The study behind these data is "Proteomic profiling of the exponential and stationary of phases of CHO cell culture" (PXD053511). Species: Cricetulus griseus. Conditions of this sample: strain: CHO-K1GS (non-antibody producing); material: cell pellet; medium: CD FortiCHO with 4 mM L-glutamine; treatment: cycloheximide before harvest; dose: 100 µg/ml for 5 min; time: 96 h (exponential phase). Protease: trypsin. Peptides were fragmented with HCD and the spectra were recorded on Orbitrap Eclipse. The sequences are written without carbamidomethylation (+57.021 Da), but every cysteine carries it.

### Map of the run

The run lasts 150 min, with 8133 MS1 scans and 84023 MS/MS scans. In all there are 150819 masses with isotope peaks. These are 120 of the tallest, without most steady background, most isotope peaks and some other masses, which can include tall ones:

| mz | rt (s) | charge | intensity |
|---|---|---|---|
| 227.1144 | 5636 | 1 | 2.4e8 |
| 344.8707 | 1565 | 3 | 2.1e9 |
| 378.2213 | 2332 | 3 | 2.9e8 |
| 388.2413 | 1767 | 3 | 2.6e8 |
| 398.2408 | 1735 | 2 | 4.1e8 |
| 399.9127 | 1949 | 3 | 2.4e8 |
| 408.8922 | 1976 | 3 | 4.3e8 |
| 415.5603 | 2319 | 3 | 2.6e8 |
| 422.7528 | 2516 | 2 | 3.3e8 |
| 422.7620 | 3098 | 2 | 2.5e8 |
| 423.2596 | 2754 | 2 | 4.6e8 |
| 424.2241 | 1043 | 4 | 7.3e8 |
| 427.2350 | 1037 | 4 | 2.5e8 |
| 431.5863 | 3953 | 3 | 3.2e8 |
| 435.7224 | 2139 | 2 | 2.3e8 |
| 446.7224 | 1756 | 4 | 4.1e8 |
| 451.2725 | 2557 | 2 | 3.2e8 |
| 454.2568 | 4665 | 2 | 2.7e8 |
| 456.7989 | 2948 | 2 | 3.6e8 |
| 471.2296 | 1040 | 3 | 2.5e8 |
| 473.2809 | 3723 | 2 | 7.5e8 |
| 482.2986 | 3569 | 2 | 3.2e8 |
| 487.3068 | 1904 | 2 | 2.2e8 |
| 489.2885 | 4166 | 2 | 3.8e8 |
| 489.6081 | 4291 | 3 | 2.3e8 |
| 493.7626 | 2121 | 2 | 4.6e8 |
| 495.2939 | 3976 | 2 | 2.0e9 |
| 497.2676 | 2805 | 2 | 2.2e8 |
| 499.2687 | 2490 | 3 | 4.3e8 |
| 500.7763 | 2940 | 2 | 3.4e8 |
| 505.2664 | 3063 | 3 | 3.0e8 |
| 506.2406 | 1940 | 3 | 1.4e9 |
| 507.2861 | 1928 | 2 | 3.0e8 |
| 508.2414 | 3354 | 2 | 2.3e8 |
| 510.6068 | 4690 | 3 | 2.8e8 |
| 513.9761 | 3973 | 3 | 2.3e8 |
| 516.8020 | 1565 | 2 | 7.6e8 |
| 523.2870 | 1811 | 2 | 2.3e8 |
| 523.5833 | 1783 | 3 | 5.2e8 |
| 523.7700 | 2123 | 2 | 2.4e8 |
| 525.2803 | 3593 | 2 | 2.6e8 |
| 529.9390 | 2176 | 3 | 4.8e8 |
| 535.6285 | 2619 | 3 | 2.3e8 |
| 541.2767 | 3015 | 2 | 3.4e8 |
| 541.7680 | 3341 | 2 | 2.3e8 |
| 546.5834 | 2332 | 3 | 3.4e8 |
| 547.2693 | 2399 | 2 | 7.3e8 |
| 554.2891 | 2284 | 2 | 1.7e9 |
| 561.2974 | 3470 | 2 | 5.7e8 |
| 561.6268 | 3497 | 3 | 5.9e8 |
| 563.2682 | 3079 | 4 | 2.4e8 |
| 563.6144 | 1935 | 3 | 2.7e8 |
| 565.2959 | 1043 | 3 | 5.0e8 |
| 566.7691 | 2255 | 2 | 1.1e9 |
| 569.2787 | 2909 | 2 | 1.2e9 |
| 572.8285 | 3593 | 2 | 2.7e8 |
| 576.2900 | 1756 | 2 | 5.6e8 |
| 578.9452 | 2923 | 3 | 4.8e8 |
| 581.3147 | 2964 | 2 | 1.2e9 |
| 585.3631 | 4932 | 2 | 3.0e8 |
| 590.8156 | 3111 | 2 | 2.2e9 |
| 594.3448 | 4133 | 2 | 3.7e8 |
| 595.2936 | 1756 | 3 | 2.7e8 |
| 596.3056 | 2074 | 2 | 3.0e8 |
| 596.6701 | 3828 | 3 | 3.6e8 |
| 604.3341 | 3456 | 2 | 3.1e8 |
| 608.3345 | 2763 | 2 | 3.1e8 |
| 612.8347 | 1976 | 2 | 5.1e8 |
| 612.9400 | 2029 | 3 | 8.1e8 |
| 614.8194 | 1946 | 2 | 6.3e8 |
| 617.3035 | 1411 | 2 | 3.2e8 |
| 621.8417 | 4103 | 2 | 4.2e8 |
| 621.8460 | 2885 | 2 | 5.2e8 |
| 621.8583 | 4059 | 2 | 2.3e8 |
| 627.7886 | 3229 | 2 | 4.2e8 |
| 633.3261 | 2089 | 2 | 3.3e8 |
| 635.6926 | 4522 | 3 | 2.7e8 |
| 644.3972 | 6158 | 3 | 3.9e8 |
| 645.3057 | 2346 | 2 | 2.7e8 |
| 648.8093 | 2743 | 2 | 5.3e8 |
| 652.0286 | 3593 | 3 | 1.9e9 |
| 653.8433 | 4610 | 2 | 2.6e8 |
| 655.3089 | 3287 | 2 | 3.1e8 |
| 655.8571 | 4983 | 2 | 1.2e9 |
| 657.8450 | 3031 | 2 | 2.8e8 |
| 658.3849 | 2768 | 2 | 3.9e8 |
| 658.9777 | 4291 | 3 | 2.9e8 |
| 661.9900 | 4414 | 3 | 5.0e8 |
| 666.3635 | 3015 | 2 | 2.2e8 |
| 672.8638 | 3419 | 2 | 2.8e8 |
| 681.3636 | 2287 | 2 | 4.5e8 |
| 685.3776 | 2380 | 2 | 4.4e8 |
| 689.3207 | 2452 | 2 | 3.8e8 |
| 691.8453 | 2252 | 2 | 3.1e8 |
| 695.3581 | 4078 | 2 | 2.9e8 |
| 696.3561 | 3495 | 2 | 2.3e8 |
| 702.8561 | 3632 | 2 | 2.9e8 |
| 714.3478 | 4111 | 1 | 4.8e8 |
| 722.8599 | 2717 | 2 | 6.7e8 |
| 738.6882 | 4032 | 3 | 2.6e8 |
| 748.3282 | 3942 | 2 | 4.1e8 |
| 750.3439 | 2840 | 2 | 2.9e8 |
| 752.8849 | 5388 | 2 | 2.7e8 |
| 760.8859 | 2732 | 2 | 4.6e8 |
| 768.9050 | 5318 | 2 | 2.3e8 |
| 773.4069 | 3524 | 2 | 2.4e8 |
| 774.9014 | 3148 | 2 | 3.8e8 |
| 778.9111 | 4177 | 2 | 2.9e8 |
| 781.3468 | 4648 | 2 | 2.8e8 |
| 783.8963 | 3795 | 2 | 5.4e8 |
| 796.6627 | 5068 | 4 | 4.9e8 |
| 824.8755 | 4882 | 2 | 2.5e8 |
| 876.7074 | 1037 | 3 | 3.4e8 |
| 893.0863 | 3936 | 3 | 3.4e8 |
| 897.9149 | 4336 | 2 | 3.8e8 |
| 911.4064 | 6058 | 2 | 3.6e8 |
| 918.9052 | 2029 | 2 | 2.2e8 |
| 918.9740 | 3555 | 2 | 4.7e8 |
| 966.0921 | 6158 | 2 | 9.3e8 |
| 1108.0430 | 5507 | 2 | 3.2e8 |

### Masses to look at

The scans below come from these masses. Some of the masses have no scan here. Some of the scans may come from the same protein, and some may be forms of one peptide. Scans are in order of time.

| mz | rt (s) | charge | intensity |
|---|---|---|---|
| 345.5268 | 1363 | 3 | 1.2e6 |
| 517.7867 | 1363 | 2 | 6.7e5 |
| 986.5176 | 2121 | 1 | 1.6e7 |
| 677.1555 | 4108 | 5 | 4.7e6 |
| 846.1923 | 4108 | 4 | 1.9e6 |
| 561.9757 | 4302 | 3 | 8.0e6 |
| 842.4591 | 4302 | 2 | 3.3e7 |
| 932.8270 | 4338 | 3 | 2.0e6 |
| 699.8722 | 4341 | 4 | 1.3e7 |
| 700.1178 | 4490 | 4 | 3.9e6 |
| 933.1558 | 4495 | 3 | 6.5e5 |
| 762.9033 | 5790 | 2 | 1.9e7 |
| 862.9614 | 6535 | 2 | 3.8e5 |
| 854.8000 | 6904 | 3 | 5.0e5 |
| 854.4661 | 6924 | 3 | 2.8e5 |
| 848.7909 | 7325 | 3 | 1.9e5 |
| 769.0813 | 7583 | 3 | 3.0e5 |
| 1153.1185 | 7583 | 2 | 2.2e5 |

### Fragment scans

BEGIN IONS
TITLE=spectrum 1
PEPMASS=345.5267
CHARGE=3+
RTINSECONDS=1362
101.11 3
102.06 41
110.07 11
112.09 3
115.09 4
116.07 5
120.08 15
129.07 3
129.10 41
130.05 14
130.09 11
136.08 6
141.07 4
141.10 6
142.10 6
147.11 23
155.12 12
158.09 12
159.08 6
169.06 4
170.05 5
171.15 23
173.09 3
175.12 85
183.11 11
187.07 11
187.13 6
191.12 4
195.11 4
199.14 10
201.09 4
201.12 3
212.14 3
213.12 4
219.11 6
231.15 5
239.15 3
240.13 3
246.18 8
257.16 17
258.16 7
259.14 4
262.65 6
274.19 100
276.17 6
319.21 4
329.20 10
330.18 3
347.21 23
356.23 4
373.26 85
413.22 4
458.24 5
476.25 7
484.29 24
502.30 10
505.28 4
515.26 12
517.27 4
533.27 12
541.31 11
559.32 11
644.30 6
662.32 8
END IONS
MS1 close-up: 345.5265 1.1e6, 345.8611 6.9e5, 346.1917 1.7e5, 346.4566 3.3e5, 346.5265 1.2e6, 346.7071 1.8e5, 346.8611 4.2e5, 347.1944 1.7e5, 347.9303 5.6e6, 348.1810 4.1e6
Best hit: KFAEGEVVR
Estimated confidence: 0.99
Explained peaks: y1 (175.12); y2 (274.19); y3 (373.26); y3++ (187.13); y4 (502.30); y5 (559.32); b2 (276.17); b3 (347.21); b4 (476.25); b5 (533.27); b6 (662.32); y1-NH3 (158.09); y2-NH3 (257.16); y3-NH3 (356.23); y4-H2O (484.29); y5-H2O (541.31); b2-H2O (258.16); b2-NH3 (259.14); b3-H2O (329.20); b3-NH3 (330.18); b4-H2O (458.24); b5-H2O (515.26); b6-H2O (644.30); a1 (101.11); a3 (319.21); a5 (505.28); EG-CO internal (159.08); EG-H2O internal (169.06); VV-CO internal (171.15); AE-CO internal (173.09); EG internal (187.07); FA-CO internal (191.12); VV internal (199.14); AE internal (201.09); FA internal (219.11); imm E (102.06); imm R-NH3 (112.09); imm F (120.08)

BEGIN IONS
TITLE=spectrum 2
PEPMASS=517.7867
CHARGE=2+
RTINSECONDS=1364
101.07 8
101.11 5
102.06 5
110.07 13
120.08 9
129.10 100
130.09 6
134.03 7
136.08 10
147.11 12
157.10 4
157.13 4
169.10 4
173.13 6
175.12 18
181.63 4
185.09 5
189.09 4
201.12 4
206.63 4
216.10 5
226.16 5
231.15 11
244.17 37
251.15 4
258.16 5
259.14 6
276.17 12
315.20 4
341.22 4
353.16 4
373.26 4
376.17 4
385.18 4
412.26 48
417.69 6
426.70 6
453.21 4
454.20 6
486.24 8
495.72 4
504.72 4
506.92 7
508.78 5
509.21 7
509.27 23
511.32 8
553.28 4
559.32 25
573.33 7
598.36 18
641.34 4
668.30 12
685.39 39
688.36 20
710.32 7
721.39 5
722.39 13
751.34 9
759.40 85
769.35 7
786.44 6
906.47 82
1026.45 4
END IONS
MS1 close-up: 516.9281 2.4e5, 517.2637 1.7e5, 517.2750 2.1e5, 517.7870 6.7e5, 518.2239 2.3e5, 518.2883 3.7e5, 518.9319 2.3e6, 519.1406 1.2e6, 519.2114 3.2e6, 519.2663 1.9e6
Same neutral mass as scan 1, in a different charge state and at about the same time. Recurring here: scan 1's b2, y1, y3 and y5.
Best hit: KFAEGEVVR
Estimated confidence: 0.99
Explained peaks: y1 (175.12); y3 (373.26); y5 (559.32); y6 (688.36); y7 (759.40); y8 (906.47); b2 (276.17); b2-H2O (258.16); b2-NH3 (259.14); a1 (101.11); precursor-H2O++ (508.78); precursor-NH3++ (509.27); imm E (102.06); imm F (120.08)

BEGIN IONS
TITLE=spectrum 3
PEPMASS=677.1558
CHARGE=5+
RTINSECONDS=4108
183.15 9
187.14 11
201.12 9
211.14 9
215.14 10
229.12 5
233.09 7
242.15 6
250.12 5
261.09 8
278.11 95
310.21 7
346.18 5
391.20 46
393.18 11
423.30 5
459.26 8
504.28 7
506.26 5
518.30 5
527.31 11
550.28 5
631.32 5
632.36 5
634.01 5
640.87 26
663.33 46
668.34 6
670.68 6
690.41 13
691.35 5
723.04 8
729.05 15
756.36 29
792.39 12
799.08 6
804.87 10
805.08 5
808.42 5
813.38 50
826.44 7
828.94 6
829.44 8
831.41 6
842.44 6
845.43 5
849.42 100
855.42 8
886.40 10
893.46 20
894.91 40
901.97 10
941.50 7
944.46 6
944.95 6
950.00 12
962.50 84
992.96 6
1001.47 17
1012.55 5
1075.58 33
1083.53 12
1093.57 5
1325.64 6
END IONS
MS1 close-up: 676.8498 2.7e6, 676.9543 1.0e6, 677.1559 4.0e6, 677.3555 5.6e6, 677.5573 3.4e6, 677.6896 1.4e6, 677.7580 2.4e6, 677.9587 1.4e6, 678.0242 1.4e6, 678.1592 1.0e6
Best hit: LTPLVLKPFGNSINVYNGEPEHTEKNDISR
Estimated confidence: 0.90
Explained peaks: y8 (962.50); y9++ (550.28); y11 (1325.64); y11++ (663.33); y13++ (756.36); y14++ (813.38); y15++ (894.91); y17++ (1001.47); b2 (215.14); y14-NH3++ (804.87); y15-NH3++ (886.40); y17-NH3++ (992.96); a2 (187.14); PLV internal (310.21); PLVL internal (423.30)
Probable second peptide in the scan: YNILGTNAIMDK, charge 2, m/z 676.85; its peaks: b2 (278.11); b3 (391.20); y3 (393.18); b4 (504.28); y4 (506.26); y6 (691.35); y7 (792.39); y8 (849.42); y10 (1075.58)

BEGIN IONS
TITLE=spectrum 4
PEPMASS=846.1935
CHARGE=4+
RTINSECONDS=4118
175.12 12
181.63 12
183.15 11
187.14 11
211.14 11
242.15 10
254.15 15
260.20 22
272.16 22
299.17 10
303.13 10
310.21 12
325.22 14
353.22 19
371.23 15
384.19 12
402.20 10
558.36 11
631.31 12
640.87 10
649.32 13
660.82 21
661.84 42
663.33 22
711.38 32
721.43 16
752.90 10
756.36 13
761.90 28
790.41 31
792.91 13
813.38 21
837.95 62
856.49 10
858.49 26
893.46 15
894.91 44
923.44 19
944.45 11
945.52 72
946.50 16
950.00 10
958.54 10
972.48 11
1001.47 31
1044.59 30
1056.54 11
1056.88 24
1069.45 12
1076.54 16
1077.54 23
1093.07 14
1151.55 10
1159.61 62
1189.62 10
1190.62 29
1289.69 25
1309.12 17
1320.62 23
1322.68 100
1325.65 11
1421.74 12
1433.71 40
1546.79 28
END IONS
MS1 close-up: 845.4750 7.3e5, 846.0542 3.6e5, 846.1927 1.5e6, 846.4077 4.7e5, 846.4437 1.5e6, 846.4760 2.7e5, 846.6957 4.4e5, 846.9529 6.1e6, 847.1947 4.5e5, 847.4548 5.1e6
The same neutral mass as scan 3, at another charge and at about the same time. Recurring here: scan 3's y11, y11++, y13++, y14++, y15++ and y17++.
Best hit: LTPLVLKPFGNSINVYNGEPEHTEKNDISR
Estimated confidence: 0.90
Explained peaks: y1 (175.12); y11 (1325.65); y11++ (663.33); y13++ (756.36); y14++ (813.38); y15++ (894.91); y16++ (944.45); y17++ (1001.47); y23++ (1309.12); y28+++ (1056.54); a2 (187.14); y28+++ M+1 (1056.88)

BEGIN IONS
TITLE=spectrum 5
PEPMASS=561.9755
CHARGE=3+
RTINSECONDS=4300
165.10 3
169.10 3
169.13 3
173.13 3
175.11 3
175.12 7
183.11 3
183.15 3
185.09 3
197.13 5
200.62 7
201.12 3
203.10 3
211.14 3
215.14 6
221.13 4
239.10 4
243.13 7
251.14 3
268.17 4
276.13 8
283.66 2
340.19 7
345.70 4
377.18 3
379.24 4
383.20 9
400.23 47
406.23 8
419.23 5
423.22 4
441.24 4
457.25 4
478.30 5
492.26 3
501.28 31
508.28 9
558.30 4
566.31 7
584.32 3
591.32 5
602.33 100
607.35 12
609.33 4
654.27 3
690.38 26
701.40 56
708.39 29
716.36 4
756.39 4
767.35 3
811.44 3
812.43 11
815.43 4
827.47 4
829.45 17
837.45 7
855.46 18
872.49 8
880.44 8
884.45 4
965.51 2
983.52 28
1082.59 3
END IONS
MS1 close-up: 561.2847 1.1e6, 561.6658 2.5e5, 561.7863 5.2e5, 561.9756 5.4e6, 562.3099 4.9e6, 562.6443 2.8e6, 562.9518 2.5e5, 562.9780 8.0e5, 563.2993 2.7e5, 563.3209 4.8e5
Best hit: VPAPLETFQVTTPQR
Estimated confidence: 0.98
Explained peaks: y1 (175.12); y3 (400.23); y3++ (200.62); y4 (501.28); y4++ (251.14); y5 (602.33); y6 (701.40); y7 (829.45); b2 (197.13); b3 (268.17); b5 (478.30); b6 (607.35); b7 (708.39); b8 (855.46); b9 (983.52); b10 (1082.59); y3-NH3 (383.20); y5-H2O (584.32); y7-H2O (811.44); y7-NH3 (812.43); y7-H2O++ (406.23); b7-H2O (690.38); b8-H2O (837.45); b9-H2O (965.51); a2 (169.13); a8 (827.47); PA internal (169.10); VT-CO internal (173.13); TT-CO internal (175.11); VT-H2O internal (183.11); PL-CO internal (183.15); TT-H2O internal (185.09); VT internal (201.12); TT internal (203.10); PL internal (211.14); LE-CO internal (215.14); LE internal (243.13); FQ internal (276.13); PLE internal (340.19); TFQ internal (377.18); PAPL internal (379.24); PLET internal (441.24); PAPLE internal (508.28); PAPLET internal (609.33); PLETFQ internal (716.36)

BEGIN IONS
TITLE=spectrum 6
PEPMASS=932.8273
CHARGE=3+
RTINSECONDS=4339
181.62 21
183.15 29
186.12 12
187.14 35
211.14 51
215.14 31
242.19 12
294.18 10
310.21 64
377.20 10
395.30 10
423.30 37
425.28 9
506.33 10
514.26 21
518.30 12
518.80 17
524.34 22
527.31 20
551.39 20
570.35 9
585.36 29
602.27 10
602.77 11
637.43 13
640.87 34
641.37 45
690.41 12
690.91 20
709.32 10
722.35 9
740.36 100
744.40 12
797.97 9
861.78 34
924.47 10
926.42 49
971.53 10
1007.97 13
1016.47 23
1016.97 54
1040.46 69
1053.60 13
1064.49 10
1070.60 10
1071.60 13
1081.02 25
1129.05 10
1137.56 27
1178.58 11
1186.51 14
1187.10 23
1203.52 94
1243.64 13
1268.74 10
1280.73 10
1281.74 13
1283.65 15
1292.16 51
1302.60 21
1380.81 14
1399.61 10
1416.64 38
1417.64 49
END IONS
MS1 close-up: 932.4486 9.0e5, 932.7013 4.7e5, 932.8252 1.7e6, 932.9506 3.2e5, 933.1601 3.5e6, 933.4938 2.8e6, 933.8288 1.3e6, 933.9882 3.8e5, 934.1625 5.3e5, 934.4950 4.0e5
Against scan 3, the neutral mass is about 585.28 Da lighter. Recurring here: scan 3's b2. Moved by the same mass, divided by the ion's charge: scan 3's y11 to 740.36 (y6 here), y15++ to 602.27 (y10++ here).
Best hit: LTPLVLKPFGNSINVYNGEPEHTEK
Estimated confidence: 0.99
Explained peaks: y3 (377.20); y4 (514.26); y6 (740.36); y8 (926.42); y9 (1040.46); y10 (1203.52); y10++ (602.27); y11 (1302.60); y12 (1416.64); y18++ (1016.47); b2 (215.14); b4 (425.28); b5 (524.34); b6 (637.43); y6-H2O (722.35); y10-NH3 (1186.51); y12-NH3 (1399.61); y18-NH3++ (1007.97); b3-H2O (294.18); b5-H2O (506.33); a2 (187.14); PL-CO internal (183.15); PL internal (211.14); LK internal (242.19); PLV internal (310.21); PLVL internal (423.30); PLVLK internal (551.39); y10++ M+1 (602.77); y18++ M+1 (1016.97); y12 M+1 (1417.64)

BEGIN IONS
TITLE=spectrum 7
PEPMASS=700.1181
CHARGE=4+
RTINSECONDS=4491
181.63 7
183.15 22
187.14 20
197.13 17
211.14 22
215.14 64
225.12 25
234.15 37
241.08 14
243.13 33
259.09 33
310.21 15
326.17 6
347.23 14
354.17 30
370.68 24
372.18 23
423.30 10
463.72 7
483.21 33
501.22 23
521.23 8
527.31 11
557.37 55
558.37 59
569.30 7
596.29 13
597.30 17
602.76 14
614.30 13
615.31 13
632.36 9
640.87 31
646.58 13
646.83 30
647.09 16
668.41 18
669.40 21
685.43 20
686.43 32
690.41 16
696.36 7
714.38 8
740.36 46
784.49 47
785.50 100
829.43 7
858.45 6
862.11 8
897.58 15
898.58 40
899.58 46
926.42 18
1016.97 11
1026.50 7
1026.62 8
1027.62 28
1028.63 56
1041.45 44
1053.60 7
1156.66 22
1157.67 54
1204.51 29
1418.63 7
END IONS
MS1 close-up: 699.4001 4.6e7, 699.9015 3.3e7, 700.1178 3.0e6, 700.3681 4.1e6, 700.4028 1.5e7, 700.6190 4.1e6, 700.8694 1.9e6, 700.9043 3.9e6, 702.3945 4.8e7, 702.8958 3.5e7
Against scan 6, the neutral mass is about 0.98 Da heavier. The peaks in common include scan 6's b2, y6 and y8. Moved by the same mass, divided by the ion's charge: scan 6's y9 to 1041.45, y10 to 1204.51, y10++ to 602.76, y18++ to 1016.97.
Best hit: LTPLVLKPFGNSINVYN[Deamidated]GEPEHTEK
Estimated confidence: 0.90
Explained peaks: y6 (740.36); y6++ (370.68); y8 (926.42); y8++ (463.72); y9 (1041.45); y9++ (521.23); y10 (1204.51); y10++ (602.76); y18++ (1016.97); y22+++ (829.43); y23++++ (646.58); b2 (215.14); b2-H2O (197.13); a2 (187.14); PLV internal (310.21); PLVL internal (423.30); y23++++ M+1 (646.83); y23++++ M+2 (647.09)

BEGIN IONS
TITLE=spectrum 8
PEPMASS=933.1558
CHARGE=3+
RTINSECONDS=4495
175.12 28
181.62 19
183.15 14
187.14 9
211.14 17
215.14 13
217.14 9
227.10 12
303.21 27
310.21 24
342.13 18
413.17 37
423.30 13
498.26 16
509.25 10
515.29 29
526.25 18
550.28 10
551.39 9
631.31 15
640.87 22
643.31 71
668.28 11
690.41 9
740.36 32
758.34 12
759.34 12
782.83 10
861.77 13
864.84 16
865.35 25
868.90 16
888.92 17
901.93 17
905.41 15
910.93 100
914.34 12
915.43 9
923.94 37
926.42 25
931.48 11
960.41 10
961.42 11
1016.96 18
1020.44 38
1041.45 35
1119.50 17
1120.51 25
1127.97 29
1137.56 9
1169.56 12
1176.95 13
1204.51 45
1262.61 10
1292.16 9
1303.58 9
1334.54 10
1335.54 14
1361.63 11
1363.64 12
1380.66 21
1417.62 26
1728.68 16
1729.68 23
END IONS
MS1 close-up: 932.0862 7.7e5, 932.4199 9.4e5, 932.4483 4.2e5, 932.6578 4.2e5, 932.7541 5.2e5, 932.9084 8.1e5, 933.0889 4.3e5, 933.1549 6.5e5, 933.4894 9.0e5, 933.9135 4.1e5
The same neutral mass as scan 7, at another charge and at about the same time. Recurring here: scan 7's b2, y6, y8, y9, y10 and y18++.
Best hit: LTPLVLKPFGNSINVYN[Deamidated]GEPEHTEK
Estimated confidence: 0.90
Explained peaks: y6 (740.36); y8 (926.42); y9 (1041.45); y10 (1204.51); y11 (1303.58); y12 (1417.62); y18++ (1016.96); y20++ (1137.56); y23++ (1292.16); y23+++ (861.77); b2 (215.14); a2 (187.14); PLV internal (310.21); GEPE internal (413.17); PLVL internal (423.30); PLVLK internal (551.39)

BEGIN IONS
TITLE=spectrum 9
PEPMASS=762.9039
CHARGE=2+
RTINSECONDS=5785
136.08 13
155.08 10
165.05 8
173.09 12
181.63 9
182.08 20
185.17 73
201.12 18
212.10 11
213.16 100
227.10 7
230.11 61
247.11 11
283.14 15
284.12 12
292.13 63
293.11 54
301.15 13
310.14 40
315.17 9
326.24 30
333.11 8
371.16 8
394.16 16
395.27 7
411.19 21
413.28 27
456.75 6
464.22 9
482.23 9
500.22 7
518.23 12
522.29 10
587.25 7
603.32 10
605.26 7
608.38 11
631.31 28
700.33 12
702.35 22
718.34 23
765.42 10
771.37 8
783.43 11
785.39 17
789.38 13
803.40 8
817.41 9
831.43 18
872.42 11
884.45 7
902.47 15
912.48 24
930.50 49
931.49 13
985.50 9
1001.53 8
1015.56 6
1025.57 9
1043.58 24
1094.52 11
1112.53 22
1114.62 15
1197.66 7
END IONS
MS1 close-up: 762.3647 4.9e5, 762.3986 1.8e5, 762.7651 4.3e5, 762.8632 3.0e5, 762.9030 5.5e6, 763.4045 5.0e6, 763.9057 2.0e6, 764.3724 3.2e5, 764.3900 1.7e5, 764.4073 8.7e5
Best hit: VILSPEGSFIATQY
Estimated confidence: 0.99
Explained peaks: y1 (182.08); y2 (310.14); y3 (411.19); y4 (482.23); y10 (1112.53); b2 (213.16); b3 (326.24); b4 (413.28); b8 (783.43); b9 (930.50); b10 (1043.58); b11 (1114.62); y2-H2O (292.13); y2-NH3 (293.11); y3-NH3 (394.16); y4-H2O (464.22); y10-H2O (1094.52); b4-H2O (395.27); b8-H2O (765.42); b9-H2O (912.48); b10-H2O (1025.57); b12-H2O (1197.66); a2 (185.17); AT-H2O internal (155.08); AT internal (173.09); LS internal (201.12); TQ-H2O internal (212.10); PE internal (227.10); TQ internal (230.11); ATQ-H2O internal (283.14); PEG internal (284.12); ATQ internal (301.15); SPEG internal (371.16); PEGSF internal (518.23); PEGSFI internal (631.31); imm Y (136.08)

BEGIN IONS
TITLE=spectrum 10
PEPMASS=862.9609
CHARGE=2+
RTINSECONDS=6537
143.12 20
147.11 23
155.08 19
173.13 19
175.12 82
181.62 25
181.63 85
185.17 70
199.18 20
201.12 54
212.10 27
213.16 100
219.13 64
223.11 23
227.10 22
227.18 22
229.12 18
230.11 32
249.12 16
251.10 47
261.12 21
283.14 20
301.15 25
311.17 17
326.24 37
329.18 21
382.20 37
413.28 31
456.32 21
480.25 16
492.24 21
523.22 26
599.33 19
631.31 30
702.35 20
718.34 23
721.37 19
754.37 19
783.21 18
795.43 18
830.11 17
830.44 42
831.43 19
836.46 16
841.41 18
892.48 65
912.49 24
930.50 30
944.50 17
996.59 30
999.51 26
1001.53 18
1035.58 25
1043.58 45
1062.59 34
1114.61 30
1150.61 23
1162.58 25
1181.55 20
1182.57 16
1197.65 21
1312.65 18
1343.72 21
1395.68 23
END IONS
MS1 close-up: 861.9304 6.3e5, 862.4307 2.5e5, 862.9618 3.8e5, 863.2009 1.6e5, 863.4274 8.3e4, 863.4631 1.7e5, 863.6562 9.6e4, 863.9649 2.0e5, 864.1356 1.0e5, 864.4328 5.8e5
Against scan 9, the neutral mass is about 200.11 Da heavier. Shared peaks include scan 9's b2, b3, b4, b9, b10 and b11. Moved by the same mass: that scan's y1 to 382.20 (y3 here), y10 to 1312.65 (y12 here).
Best hit: VILSPEGSFIATQYSL
Estimated confidence: 0.99
Explained peaks: y2 (219.13); y3 (382.20); y7 (795.43); y12 (1312.65); b2 (213.16); b3 (326.24); b4 (413.28); b9 (930.50); b10 (1043.58); b11 (1114.61); b13 (1343.72); y2-H2O (201.12); y4-H2O (492.24); b9-H2O (912.49); b12-H2O (1197.65); a2 (185.17); ATQ-H2O internal (283.14); ATQ internal (301.15); PEGSFI internal (631.31)

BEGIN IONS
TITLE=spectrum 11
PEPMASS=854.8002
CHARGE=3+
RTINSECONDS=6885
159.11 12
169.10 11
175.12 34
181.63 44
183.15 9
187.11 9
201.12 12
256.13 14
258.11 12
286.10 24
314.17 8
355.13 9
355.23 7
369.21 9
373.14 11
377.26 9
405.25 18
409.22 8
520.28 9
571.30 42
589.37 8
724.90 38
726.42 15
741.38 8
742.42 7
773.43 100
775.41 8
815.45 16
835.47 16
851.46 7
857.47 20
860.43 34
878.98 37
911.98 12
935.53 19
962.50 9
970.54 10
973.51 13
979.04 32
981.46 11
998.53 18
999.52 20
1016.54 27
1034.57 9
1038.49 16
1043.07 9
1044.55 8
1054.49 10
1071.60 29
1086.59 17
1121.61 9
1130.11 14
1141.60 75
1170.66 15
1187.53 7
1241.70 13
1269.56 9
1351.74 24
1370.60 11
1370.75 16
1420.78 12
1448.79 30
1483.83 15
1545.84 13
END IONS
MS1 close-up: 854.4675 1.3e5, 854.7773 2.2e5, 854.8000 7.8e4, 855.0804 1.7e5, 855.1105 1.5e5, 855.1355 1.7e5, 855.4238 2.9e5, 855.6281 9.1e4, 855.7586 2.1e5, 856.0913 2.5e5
Best hit: QKDPSLLSFPPPLPALGELWEAR selected as M+1
Estimated confidence: 0.90
Explained peaks: y1 (175.12); y7 (860.43); y8 (973.51); y9 (1044.55); y10 (1141.60); y10++ (571.30); y12 (1351.74); y13 (1448.79); y13++ (724.90); y14 (1545.84); y14++ (773.43); b9 (1016.54); b13 (1420.78); y20-H2O++ (1086.59); b8-H2O (851.46); b9-H2O (998.53); b9-NH3 (999.52); PA internal (169.10); SL internal (201.12); PPPL internal (405.25)

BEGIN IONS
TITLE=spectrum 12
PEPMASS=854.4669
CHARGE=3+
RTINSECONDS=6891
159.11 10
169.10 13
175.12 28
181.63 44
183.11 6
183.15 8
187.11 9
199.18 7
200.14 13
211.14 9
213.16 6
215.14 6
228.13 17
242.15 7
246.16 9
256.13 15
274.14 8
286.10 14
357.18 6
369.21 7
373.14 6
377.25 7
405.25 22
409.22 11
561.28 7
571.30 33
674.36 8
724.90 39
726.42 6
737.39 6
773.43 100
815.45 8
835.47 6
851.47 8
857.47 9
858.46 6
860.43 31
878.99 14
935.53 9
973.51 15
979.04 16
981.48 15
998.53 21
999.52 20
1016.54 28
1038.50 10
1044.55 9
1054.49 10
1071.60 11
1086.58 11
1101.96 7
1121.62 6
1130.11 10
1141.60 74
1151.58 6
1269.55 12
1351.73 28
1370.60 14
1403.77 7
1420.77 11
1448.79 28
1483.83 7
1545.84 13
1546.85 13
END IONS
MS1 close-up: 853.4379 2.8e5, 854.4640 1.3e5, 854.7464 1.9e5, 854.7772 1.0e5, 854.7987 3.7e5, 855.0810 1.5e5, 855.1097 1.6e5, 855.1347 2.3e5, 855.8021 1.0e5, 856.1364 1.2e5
Best hit: QKDPSLLSFPPPLPALGELWEAR
Estimated confidence: 0.99
Explained peaks: y1 (175.12); y2 (246.16); y4 (561.28); y5 (674.36); y7 (860.43); y8 (973.51); y9 (1044.55); y10 (1141.60); y10++ (571.30); y12 (1351.73); y13 (1448.79); y13++ (724.90); y14 (1545.84); y14++ (773.43); b9 (1016.54); b9-H2O (998.53); b9-NH3 (999.52); PA internal (169.10); PL-CO internal (183.15); PL internal (211.14); ALG internal (242.15); PPPL internal (405.25); y14 M+1 (1546.85)

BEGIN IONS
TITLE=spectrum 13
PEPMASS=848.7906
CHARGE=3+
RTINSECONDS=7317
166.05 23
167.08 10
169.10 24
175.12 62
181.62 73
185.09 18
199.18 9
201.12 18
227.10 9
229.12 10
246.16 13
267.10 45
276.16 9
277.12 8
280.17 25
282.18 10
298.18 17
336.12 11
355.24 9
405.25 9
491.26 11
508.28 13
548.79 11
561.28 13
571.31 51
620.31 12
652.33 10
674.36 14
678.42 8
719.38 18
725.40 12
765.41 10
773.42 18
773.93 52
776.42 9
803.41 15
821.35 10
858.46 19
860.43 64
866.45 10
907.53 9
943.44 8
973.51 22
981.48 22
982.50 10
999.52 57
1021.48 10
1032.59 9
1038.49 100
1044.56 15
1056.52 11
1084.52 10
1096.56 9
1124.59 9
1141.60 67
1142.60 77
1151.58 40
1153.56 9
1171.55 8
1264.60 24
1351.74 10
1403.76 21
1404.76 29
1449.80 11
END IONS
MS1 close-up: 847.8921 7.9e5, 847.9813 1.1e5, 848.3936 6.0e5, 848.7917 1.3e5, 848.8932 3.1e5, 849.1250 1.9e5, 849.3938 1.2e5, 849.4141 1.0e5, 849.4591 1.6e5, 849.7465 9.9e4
Relative to scan 12, the neutral mass is about 17.03 Da lighter. The peaks in common include scan 12's y5, y7, y8, y9, y10, y10++, y12 and y14++. Shifted by that mass: scan 12's b9 to 999.52.
Best hit: [Gln->pyro-Glu]-QKDPSLLSFPPPLPALGELWEAR
Estimated confidence: 0.99
Explained peaks: y1 (175.12); y2 (246.16); y4 (561.28); y5 (674.36); y6 (803.41); y7 (860.43); y8 (973.51); y9 (1044.56); y10 (1141.60); y10++ (571.31); y12 (1351.74); y14++ (773.42); b6 (652.33); b7 (765.41); b9 (999.52); b10 (1096.56); b10++ (548.79); b13 (1403.76); y10-NH3 (1124.59); b9-H2O++ (491.26); PSL-H2O internal (280.17); LPA internal (282.18); PSL internal (298.18); PPPL internal (405.25); y10 M+1 (1142.60); b13 M+1 (1404.76)
Probable second peptide in the scan: ILQSSSEIGYDAMLGDFVNMVEK, charge 3, m/z 849.41; its peaks: y2 (276.16); b3 (355.24); y5 (620.31); y6 (719.38); b8 (858.46); y7 (866.45); y9 (1038.49); y10 (1151.58); b12 (1264.60)

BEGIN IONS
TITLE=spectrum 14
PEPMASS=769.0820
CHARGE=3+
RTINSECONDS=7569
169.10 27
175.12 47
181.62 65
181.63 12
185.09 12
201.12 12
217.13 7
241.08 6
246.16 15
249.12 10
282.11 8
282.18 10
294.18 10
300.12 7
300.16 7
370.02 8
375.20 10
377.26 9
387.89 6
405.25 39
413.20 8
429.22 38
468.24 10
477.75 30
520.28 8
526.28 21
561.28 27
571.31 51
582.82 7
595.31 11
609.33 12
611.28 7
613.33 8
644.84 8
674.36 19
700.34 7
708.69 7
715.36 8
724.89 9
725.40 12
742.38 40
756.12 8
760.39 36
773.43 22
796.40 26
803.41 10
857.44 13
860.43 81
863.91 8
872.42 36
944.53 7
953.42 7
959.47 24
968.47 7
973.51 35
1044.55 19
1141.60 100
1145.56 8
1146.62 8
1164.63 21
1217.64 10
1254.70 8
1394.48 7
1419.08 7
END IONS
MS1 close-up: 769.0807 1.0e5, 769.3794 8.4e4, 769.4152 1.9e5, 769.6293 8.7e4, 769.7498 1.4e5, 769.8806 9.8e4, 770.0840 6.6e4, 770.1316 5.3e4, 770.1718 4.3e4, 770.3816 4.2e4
Compared with scan 12, the neutral mass is about 256.15 Da lighter. Recurring here: that scan's y5, y7, y8, y9, y10, y10++, y13++ and y14++. Shifted by that mass: that scan's b9 to 760.39 (b7 here).
Best hit: DPSLLSFPPPLPALGELWEAR
Estimated confidence: 0.90
Competing matches: PDSLLSFPPPLPALGELWEAR (0.05)
Explained peaks, assuming the first: y1 (175.12); y2 (246.16); y3 (375.20); y4 (561.28); y5 (674.36); y6 (803.41); y7 (860.43); y8 (973.51); y9 (1044.55); y10 (1141.60); y10++ (571.31); y11 (1254.70); y13++ (724.89); y14++ (773.43); b3 (300.12); b4 (413.20); b5 (526.28); b6 (613.33); b7 (760.39); b8 (857.44); b11 (1164.63); b3-H2O (282.11); b6-H2O (595.31); b7-H2O (742.38); b11-H2O (1146.62); a2 (185.09); PA internal (169.10); SL internal (201.12); LPA internal (282.18); LGE internal (300.16); PPPL internal (405.25); PALGE internal (468.24); y13++ M+1 (725.40)

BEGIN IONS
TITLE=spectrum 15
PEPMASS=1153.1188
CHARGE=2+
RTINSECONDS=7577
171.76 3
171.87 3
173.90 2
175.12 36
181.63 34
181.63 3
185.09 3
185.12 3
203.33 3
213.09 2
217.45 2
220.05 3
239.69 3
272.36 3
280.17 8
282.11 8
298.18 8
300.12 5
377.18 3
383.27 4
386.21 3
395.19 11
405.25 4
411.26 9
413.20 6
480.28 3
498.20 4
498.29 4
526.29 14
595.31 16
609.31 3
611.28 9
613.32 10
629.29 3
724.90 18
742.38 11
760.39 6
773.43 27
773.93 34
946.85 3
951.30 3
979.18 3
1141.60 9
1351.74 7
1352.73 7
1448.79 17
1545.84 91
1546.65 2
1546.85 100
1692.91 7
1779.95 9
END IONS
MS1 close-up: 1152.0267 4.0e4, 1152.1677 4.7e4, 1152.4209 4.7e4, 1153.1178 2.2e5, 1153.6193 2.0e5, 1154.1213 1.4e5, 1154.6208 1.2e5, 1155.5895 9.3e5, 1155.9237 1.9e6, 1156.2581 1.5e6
The same neutral mass as scan 14, in a different charge state and at about the same time. Shared peaks include that scan's b4, b5, b6, b7, y1, y10, y13++ and y14++.
Best hit: DPSLLSFPPPLPALGELWEAR
Estimated confidence: 0.99
Explained peaks: y1 (175.12); y10 (1141.60); y12 (1351.74); y13 (1448.79); y13++ (724.90); y14 (1545.84); y14++ (773.43); y15 (1692.91); y16 (1779.95); b2 (213.09); b3 (300.12); b4 (413.20); b5 (526.29); b6 (613.32); b7 (760.39); b3-H2O (282.11); b4-H2O (395.19); b6-H2O (595.31); b7-H2O (742.38); a2 (185.09); a5 (498.29); PSL-H2O internal (280.17); PSL internal (298.18); PPPL internal (405.25); PSLL internal (411.26); y14++ M+1 (773.93); y12 M+1 (1352.73); y14 M+1 (1546.85)

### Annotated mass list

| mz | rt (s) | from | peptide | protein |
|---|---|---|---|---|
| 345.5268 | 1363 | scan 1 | KFAEGEVVR | Lbr |
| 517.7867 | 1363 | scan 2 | KFAEGEVVR | Lbr |
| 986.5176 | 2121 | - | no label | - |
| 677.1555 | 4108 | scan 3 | LTPLVLKPFGNSINVYNGEPEHTEKNDISR | Lbr |
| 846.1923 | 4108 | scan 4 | LTPLVLKPFGNSINVYNGEPEHTEKNDISR | Lbr |
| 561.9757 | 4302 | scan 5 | VPAPLETFQVTTPQR | Lbr |
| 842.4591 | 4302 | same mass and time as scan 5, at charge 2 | VPAPLETFQVTTPQR | Lbr |
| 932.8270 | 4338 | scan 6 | LTPLVLKPFGNSINVYNGEPEHTEK | Lbr |
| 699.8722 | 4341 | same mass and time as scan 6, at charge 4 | LTPLVLKPFGNSINVYNGEPEHTEK | Lbr |
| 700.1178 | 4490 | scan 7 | LTPLVLKPFGNSINVYN[Deamidated]GEPEHTEK | Lbr |
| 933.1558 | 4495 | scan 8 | LTPLVLKPFGNSINVYN[Deamidated]GEPEHTEK | Lbr |
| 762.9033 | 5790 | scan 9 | VILSPEGSFIATQY | Lbr |
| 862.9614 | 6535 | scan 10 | VILSPEGSFIATQYSL | Lbr |
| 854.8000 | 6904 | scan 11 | QKDPSLLSFPPPLPALGELWEAR selected as M+1 | Lbr |
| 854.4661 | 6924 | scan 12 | QKDPSLLSFPPPLPALGELWEAR | Lbr |
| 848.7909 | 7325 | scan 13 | [Gln->pyro-Glu]-QKDPSLLSFPPPLPALGELWEAR | Lbr |
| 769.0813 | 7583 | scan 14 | DPSLLSFPPPLPALGELWEAR | Lbr |
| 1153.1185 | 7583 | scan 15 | DPSLLSFPPPLPALGELWEAR | Lbr |

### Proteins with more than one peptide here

- Scans 1, 2, 3, 4, 5, 6, 7, 8, 9, 10, 11, 12, 13, 14 and 15: 8 peptides of Delta(14)-sterol reductase LBR (Lbr, G3GRA0). These scans cover residues 5-13, 120-149, 156-171, 194-208 and 239-261 of its 619 residues.